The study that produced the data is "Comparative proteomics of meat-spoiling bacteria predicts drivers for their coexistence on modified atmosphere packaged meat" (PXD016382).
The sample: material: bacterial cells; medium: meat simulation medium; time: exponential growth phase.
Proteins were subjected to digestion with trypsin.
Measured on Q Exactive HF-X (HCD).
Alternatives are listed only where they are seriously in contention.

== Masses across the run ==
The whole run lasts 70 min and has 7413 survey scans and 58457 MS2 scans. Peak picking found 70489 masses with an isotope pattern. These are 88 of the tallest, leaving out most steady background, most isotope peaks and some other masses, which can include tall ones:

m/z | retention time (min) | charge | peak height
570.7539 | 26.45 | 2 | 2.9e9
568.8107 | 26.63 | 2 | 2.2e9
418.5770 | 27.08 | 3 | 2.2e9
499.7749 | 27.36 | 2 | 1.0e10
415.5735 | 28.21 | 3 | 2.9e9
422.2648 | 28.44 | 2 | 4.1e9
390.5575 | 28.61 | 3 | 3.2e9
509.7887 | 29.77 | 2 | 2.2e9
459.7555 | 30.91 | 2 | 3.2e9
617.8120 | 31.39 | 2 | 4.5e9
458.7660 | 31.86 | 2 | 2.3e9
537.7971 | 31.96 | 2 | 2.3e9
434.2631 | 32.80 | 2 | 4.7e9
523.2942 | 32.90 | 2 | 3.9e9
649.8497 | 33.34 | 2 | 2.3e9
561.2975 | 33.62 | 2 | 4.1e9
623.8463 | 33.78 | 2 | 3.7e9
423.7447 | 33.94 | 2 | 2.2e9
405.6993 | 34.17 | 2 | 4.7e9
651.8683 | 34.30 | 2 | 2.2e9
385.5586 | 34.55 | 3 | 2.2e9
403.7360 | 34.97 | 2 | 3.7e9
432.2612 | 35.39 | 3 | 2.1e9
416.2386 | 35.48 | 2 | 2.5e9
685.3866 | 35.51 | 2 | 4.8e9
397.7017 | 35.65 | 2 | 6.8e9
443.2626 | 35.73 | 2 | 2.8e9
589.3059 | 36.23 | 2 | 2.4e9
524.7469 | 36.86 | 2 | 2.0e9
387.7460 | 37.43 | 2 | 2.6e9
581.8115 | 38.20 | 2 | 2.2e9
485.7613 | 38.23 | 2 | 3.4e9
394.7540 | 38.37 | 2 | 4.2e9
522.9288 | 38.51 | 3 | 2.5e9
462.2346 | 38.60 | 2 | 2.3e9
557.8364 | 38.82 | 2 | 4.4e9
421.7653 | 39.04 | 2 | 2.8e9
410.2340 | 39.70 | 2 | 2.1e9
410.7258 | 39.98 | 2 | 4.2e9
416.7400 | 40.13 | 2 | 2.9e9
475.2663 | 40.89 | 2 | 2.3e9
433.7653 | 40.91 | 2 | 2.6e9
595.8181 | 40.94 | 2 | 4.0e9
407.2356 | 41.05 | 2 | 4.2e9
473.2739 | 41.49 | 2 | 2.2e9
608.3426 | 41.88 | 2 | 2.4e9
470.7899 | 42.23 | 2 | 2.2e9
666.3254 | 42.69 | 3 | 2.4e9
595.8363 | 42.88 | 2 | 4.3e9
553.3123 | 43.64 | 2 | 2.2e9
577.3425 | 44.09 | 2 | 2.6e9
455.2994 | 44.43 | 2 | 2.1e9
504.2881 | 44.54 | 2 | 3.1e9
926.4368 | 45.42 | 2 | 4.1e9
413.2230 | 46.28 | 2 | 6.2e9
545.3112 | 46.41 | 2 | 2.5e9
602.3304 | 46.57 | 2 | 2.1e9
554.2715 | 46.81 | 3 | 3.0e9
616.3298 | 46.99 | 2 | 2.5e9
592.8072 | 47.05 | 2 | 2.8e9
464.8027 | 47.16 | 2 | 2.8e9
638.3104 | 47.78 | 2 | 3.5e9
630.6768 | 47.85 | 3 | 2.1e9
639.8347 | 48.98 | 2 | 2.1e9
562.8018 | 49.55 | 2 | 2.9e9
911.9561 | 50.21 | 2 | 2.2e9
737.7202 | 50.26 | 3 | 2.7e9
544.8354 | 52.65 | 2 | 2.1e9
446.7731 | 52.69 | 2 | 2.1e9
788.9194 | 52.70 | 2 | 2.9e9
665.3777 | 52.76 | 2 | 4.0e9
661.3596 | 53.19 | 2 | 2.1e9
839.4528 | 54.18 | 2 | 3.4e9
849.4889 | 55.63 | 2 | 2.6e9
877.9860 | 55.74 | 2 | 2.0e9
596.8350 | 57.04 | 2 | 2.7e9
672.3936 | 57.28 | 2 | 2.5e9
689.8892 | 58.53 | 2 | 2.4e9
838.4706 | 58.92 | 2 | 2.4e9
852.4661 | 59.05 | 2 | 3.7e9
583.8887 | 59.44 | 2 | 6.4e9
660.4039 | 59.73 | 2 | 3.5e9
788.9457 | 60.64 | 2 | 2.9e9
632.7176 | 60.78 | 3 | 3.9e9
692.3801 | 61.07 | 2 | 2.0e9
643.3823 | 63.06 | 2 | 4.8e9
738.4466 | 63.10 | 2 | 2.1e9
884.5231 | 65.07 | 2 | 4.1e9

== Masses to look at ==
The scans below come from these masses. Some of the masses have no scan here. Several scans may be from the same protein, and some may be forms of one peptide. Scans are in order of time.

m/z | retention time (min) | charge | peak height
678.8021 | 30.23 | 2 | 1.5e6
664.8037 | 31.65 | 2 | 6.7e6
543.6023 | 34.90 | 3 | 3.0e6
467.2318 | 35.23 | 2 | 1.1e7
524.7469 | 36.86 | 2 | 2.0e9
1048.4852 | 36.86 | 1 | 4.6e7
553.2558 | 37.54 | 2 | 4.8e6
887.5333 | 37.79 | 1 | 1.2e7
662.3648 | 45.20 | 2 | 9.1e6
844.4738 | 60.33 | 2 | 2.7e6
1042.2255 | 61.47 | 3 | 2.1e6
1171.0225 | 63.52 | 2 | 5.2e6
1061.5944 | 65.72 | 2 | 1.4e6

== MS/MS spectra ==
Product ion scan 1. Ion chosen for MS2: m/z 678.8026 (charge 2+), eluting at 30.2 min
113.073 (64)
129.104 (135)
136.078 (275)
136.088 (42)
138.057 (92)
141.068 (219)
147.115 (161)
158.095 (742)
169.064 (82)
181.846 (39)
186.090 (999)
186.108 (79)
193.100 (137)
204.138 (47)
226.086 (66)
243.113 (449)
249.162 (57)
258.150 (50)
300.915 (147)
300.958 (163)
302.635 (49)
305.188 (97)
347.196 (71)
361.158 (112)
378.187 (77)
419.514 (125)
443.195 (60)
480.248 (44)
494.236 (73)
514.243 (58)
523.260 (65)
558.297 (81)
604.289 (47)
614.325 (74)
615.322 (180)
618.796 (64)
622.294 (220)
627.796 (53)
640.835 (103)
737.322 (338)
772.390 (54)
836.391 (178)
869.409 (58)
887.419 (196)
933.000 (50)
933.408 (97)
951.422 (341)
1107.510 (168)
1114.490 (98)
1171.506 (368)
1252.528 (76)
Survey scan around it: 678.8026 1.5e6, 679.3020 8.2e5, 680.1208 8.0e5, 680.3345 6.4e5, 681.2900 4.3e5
Sequence: NAGYS(fo)VDGAM(ox)AEK (0.90)
Protein: Alcohol dehydrogenase (adhP, A0A2X0PXZ1)
Identified fragments:
y1-H2O	129.104
immonium Y	136.078
y1	147.115
a2	158.095
b2-NH3	169.064
b2	186.090
b3-NH3	226.086
b3	243.113
y2-H2O	258.150
y3	347.196
y4	494.236
y6-CH4SO	558.297
y6-H2O	604.289
y6	622.294
y7	737.322
y8-CH4SO	772.390
y8	836.391
y9-CH4SO	887.419
y9-H2O	933.408
y9	951.422
y11-CH4SO	1107.510
y10	1114.490
y11	1171.506

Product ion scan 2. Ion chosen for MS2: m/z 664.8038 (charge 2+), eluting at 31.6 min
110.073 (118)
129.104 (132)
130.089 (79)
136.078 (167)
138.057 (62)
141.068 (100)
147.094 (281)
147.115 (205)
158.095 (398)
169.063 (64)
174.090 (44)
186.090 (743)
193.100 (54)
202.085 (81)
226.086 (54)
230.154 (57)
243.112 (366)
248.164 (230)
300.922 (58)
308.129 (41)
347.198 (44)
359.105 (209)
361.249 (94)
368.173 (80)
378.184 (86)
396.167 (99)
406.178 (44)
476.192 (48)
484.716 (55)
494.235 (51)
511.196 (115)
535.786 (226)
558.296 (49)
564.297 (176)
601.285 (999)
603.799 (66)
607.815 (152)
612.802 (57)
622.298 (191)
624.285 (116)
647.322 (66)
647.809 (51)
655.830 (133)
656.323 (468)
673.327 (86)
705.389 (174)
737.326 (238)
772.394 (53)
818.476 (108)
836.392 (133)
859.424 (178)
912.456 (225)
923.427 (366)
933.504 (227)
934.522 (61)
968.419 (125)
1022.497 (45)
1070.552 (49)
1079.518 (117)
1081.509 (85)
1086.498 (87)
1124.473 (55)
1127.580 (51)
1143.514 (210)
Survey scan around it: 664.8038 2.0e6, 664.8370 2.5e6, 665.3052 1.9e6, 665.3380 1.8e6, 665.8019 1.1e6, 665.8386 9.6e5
Relative to scan 1, this peptide measures about 28.00 Da lighter. Recurring here: that scan's b2, b3, y1, y3, y4, y6, y7 and y8. Shifted by that mass: that scan's y9 to 923.427, y10 to 1086.498, y11 to 1143.514.
Sequence: NAGYSVDGAM(ox)AEK (0.99)
Protein: Alcohol dehydrogenase (adhP, A0A2X0PXZ1)
Identified fragments:
y1-H2O	129.104
y1-NH3	130.089
immonium Y	136.078
y1	147.115
a2	158.095
b2-NH3	169.063
b2	186.090
b3-NH3	226.086
b3	243.112
internal GYS	308.129
y3	347.198
a4	378.184
b4	406.178
y4	494.235
y6-CH4SO	558.296
y6	622.298
y7-CH4SO	673.327
y7	737.326
y8-CH4SO	772.394
y8	836.392
y9-CH4SO	859.424
y9	923.427
y10-CH4SO	1022.497
y11-CH4SO	1079.518
y10	1086.498
y11	1143.514
Further peaks fit a co-eluting peptide: NSGHDISQELTK (2+, m/z 664.83): b2 202.085, y2 248.164, y3 361.249, b4 396.167, b5 511.196, b6 624.285, y6 705.389, y7 818.476, y8 933.504, b9 968.419, b10 1081.509, y10 1127.580

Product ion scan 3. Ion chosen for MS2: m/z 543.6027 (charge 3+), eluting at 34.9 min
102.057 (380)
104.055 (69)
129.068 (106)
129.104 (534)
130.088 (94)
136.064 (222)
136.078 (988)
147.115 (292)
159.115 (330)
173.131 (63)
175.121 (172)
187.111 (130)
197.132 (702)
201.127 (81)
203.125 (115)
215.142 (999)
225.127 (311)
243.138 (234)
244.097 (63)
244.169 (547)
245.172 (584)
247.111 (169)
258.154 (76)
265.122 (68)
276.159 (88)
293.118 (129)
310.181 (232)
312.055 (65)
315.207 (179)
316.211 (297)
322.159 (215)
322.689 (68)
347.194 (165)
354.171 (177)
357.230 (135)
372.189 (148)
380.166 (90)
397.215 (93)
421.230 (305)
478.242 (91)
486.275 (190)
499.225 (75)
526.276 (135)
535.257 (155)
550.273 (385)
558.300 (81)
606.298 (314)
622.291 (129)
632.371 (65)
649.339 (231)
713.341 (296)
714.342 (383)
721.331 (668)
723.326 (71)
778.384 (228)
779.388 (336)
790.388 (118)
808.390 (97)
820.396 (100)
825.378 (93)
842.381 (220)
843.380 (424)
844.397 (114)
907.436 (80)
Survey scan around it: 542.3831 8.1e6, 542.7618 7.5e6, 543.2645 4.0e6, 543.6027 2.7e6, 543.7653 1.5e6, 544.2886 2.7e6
Sequence: SVKN(deam)AGYSVDGAMAEK with an M+1 precursor (0.90)
Protein: Alcohol dehydrogenase (adhP, A0A2X0PXZ1)
Identified fragments:
immonium E	102.057
immonium M	104.055
y1-H2O	129.104
y1-NH3	130.088
immonium Y	136.078
y1	147.115
a2	159.115
b2	187.111
internal N(deam)AG	244.097
y2	276.159
b3	315.207
y3	347.194
y4	478.242
b6	558.300
y6	606.298
y7	721.331
b8-H2O	790.388
b8	808.390
y8	820.396
y9	907.436

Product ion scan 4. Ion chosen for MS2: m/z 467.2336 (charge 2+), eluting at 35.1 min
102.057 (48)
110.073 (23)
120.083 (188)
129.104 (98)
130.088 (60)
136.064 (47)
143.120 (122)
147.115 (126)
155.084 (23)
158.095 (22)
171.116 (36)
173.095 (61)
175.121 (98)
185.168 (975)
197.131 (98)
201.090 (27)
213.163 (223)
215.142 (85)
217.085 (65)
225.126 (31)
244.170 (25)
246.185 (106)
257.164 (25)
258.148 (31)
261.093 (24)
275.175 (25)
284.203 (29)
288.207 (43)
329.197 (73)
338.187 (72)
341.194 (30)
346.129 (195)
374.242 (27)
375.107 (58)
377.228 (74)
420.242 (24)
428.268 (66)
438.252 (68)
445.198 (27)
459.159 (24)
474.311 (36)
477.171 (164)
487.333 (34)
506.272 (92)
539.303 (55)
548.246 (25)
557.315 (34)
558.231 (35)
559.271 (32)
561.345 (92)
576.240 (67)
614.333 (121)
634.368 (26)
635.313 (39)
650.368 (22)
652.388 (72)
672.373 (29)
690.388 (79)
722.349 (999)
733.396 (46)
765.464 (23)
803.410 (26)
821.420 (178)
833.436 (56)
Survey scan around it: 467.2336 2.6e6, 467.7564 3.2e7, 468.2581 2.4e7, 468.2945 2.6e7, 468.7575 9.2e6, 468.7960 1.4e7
Sequence: GDFGEVPGR (0.90)
Protein: Alcohol dehydrogenase (adhP, A0A2X0PXZ1)
Identified fragments:
immonium E	102.057
immonium F	120.083
y1-NH3	158.095
y1	175.121
y3	329.197
y4	428.268
y5-H2O	539.303
y5	557.315
y6	614.333

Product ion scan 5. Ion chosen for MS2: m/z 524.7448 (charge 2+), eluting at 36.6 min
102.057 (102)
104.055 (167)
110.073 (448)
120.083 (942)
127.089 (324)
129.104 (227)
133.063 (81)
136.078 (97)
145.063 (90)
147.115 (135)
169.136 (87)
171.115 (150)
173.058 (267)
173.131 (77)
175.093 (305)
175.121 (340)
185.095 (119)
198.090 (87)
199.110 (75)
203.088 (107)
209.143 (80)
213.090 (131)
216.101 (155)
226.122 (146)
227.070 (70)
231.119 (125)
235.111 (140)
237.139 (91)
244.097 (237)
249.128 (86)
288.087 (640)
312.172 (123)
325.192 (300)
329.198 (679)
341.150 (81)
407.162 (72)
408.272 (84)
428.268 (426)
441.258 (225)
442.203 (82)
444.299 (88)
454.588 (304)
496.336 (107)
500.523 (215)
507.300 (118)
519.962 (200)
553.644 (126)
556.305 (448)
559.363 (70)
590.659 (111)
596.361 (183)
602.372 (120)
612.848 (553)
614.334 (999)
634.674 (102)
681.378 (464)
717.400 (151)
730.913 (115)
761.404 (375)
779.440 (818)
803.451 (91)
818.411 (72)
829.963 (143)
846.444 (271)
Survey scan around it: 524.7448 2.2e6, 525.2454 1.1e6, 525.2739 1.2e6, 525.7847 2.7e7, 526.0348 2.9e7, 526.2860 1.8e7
Relative to scan 4, this peptide measures about 115.02 Da heavier. Shared peaks include that scan's y1, y3, y4 and y6.
Sequence: DGDFGEVPGR (0.99)
Protein: Alcohol dehydrogenase (adhP, A0A2X0PXZ1)
Identified fragments:
immonium E	102.057
immonium F	120.083
a2	145.063
b2	173.058
y1	175.121
b3	288.087
y3-NH3	312.172
y3	329.198
y4	428.268
y6	614.334
y7	761.404

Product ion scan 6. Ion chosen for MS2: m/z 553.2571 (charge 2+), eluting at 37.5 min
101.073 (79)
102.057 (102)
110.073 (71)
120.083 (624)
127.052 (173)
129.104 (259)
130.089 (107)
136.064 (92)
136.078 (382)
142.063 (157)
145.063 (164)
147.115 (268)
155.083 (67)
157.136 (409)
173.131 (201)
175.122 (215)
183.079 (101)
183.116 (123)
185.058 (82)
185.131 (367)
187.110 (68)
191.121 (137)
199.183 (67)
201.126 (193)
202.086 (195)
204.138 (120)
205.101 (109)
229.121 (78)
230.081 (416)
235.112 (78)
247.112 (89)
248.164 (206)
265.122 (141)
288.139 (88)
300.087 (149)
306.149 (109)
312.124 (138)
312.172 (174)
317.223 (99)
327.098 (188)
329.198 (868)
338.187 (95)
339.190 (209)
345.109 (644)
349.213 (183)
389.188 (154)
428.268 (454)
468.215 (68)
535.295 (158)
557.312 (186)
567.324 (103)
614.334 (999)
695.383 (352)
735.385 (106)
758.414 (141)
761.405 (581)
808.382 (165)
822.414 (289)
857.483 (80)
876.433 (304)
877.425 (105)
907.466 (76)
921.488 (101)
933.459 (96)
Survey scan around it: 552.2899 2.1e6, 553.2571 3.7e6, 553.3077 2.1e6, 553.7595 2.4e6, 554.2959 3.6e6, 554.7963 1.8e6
Relative to scan 5, this peptide measures about 57.02 Da heavier. The peaks in common include scan 5's y1, y3, y4, y6 and y7. Moved by the same mass: that scan's b2 to 230.081, b3 to 345.109.
Sequence: (cam)-DGDFGEVPGR (0.90)
Protein: Alcohol dehydrogenase (adhP, A0A2X0PXZ1)
Identified fragments:
immonium E	102.057
immonium F	120.083
a1	145.063
internal PG	155.083
y1	175.122
internal EV-CO	201.126
a2	202.086
internal FG	205.101
internal EV	229.121
b2	230.081
y3-NH3	312.172
b3-H2O	327.098
y3	329.198
b3	345.109
y4	428.268
y5	557.312
y6	614.334
y7	761.405
y8	876.433
y9	933.459

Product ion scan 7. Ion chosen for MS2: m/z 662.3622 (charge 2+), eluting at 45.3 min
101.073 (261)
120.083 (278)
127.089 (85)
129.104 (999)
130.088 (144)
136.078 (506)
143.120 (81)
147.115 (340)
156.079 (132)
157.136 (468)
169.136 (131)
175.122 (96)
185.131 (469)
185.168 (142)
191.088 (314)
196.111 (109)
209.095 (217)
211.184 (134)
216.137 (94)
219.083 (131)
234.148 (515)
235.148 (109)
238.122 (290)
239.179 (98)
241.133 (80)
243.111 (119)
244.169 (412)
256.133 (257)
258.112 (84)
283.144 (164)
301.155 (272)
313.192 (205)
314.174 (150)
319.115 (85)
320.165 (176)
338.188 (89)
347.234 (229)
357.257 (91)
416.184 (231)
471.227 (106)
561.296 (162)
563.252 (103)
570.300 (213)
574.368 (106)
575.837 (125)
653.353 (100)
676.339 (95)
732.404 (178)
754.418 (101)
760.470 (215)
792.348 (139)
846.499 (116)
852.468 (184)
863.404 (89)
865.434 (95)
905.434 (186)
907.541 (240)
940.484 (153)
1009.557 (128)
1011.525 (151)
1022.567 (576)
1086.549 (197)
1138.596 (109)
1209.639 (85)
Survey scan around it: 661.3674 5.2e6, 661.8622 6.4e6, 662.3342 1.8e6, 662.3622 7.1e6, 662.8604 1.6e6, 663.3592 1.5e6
Sequence: AIQAGEALVEVSH (0.90)
Protein: Alcohol dehydrogenase (adhP, A0A2X0PXZ1)
Identified fragments:
immonium Q	101.073
y1	156.079
a2	157.136
b2	185.131
y2	243.111
b3	313.192
y4	471.227
y11-H2O²⁺	561.296
b6	570.300
precursor-H2O²⁺	653.353
b8	754.418
y9	940.484
y10	1011.525

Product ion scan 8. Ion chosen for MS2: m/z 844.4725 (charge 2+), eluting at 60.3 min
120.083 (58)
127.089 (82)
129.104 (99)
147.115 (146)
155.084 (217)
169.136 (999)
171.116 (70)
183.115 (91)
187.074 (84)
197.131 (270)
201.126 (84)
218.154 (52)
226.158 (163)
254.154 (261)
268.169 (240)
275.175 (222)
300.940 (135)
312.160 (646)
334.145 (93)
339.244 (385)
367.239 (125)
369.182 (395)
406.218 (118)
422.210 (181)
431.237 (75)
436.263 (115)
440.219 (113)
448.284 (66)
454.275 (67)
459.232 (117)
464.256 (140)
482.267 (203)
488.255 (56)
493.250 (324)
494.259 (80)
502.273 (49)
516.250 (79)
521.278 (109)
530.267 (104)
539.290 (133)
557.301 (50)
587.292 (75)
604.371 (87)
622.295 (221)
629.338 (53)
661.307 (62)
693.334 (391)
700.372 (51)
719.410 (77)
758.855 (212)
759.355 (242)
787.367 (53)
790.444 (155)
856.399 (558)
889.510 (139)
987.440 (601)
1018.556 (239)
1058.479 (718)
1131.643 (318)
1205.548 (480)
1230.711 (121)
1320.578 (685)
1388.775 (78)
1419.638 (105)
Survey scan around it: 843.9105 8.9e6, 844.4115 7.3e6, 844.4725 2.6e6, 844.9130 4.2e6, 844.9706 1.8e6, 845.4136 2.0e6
Sequence: EGIGTVIEVADGVTSLK (0.90)
Protein: Alcohol dehydrogenase (adhP, A0A2X0PXZ1)
Identified fragments:
y1-H2O	129.104
y1	147.115
b2	187.074
b5-H2O	440.219
y4	448.284
b6-H2O	539.290
b6	557.301
y6	604.371
y7	719.410
y8	790.444
y9	889.510
y10	1018.556
y11	1131.643
y12	1230.711
y14	1388.775

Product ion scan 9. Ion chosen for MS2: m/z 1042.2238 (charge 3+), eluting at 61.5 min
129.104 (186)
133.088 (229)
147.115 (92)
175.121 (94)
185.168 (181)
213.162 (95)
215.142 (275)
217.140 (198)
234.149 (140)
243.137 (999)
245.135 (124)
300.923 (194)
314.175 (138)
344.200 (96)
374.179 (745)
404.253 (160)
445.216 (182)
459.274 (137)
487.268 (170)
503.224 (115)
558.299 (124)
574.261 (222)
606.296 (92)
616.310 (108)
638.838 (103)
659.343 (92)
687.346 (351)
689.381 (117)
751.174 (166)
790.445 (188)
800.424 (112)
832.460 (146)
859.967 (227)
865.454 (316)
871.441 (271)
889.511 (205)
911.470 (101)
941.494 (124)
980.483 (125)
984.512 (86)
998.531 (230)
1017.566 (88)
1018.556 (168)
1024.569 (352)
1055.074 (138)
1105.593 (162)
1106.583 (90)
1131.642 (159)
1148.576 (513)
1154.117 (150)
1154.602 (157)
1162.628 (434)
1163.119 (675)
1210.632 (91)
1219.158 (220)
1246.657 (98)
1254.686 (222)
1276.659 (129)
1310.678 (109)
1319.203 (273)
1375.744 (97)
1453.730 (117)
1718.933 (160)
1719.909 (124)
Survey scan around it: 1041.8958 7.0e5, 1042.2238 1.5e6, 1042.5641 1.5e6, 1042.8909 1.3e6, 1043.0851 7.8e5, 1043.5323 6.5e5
Sequence: DGDFGEVPGRVLGHEGIGTVIEVADGVTSLK with an M+1 precursor (0.60)
Protein: Alcohol dehydrogenase (adhP, A0A2X0PXZ1), if the peptide is right
Identified fragments:
y1-H2O	129.104
y1	147.115
y8	790.445
y9	889.511
y10	1018.556
y11	1131.642

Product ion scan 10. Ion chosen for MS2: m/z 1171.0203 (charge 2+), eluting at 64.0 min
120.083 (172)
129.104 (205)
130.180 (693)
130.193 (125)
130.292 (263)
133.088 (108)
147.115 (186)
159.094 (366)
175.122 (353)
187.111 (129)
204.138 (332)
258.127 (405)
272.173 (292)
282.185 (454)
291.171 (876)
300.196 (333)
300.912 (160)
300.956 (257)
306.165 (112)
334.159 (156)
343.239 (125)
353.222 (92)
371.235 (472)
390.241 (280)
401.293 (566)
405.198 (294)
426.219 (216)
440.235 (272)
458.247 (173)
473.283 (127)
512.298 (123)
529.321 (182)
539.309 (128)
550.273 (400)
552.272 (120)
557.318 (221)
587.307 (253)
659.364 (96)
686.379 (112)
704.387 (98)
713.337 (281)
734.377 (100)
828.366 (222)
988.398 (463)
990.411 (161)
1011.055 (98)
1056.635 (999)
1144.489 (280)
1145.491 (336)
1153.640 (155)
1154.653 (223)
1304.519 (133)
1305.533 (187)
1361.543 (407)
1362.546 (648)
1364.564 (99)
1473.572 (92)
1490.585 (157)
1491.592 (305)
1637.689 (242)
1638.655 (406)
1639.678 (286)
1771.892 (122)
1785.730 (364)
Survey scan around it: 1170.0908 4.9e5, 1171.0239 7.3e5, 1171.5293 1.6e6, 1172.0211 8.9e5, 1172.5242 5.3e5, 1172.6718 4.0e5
Sequence: VSIAWFFEGC(cam)GVC(cam)DYC(cam)VSGK (0.90)
Protein: Alcohol dehydrogenase (adhP, A0A2X0PXZ1)
Identified fragments:
immonium F	120.083
y1-H2O	129.104
y1	147.115
immonium W	159.094
b2	187.111
y2	204.138
b3-H2O	282.185
y3	291.171
b3	300.196
a4	343.239
b4-H2O	353.222
b4	371.235
y4	390.241
internal AWF	405.198
internal SIAW	458.247
a5	529.321
b5-H2O	539.309
y5	550.273
internal AWFF	552.272
b5	557.318
b6-H2O	686.379
b6	704.387
y6	713.337
y7	828.366
y8	988.398
y10	1144.489
y10 13C	1145.491
y11	1304.519
y11 13C	1305.533
y12	1361.543
y12 13C	1362.546
y13-NH3	1473.572
y13	1490.585
y14	1637.689

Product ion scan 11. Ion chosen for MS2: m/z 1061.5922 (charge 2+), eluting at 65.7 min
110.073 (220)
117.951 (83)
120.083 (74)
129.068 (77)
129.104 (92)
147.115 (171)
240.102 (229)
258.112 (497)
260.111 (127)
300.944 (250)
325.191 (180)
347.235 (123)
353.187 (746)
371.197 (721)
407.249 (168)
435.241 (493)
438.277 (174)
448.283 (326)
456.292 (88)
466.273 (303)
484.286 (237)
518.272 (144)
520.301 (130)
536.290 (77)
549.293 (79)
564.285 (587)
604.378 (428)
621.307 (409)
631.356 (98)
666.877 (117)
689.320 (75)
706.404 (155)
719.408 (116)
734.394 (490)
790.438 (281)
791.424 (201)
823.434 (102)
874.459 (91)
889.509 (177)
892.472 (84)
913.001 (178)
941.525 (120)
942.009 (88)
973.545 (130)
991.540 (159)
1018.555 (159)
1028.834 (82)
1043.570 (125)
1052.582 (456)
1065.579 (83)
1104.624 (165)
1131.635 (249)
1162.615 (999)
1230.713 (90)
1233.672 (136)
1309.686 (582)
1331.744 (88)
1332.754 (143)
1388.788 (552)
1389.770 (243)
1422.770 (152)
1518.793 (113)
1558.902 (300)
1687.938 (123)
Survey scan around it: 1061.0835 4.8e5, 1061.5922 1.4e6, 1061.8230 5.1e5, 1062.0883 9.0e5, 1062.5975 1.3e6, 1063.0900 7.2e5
Against scan 8, this peptide measures about 434.24 Da heavier. The peaks in common include that scan's y6, y7, y8, y9, y10, y11, y12 and y14. Moved by the same mass: scan 8's b2 to 621.307 (b6 here), b6 to 991.540 (b10 here).
Sequence: (fo)-VLGHEGIGTVIEVADGVTSLK (0.80)
Protein: Alcohol dehydrogenase (adhP, A0A2X0PXZ1), if the peptide is right
Identified fragments:
immonium H	110.073
y1-H2O	129.104
y1	147.115
y3	347.235
a4	407.249
b4	435.241
y4	448.283
a5	536.290
b5	564.285
y6	604.378
b6	621.307
b13²⁺	666.877
y7	719.408
b7	734.394
y8	790.438
b8	791.424
b9-H2O	874.459
y9	889.509
b9	892.472
y18²⁺	913.001
y19²⁺	941.525
b10	991.540
y10	1018.555
precursor-H2O²⁺	1052.582
b11	1104.624
y11	1131.635
y12	1230.713
b12	1233.672
y13	1331.744
b13	1332.754
y14	1388.788
b15	1518.793
y16	1558.902
y17	1687.938

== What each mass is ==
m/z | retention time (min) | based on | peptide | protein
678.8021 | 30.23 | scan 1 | NAGYS(fo)VDGAM(ox)AEK | adhP
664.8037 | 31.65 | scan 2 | NAGYSVDGAM(ox)AEK | adhP
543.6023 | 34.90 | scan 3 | SVKN(deam)AGYSVDGAMAEK with an M+1 precursor | adhP
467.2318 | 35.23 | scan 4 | GDFGEVPGR | adhP
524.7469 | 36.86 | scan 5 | DGDFGEVPGR | adhP
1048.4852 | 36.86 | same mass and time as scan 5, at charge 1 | DGDFGEVPGR | adhP
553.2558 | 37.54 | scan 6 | (cam)-DGDFGEVPGR | adhP
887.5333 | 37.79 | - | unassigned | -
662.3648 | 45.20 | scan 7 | AIQAGEALVEVSH | adhP
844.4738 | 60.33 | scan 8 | EGIGTVIEVADGVTSLK | adhP
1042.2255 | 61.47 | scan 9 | DGDFGEVPGRVLGHEGIGTVIEVADGVTSLK with an M+1 precursor (uncertain) | adhP, if the peptide is right
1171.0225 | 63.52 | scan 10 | VSIAWFFEGC(cam)GVC(cam)DYC(cam)VSGK | adhP
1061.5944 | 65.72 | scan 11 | (fo)-VLGHEGIGTVIEVADGVTSLK (uncertain) | adhP, if the peptide is right

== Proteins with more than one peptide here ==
- Scans 1, 2, 3, 4, 5, 6, 7, 8 and 10: 7 peptides of Alcohol dehydrogenase (adhP, A0A2X0PXZ1). These scans cover residues 23-35, 47-56, 61-77, 82-101 and 107-122 of its 338 residues. Scans 9 and 11 may belong here too.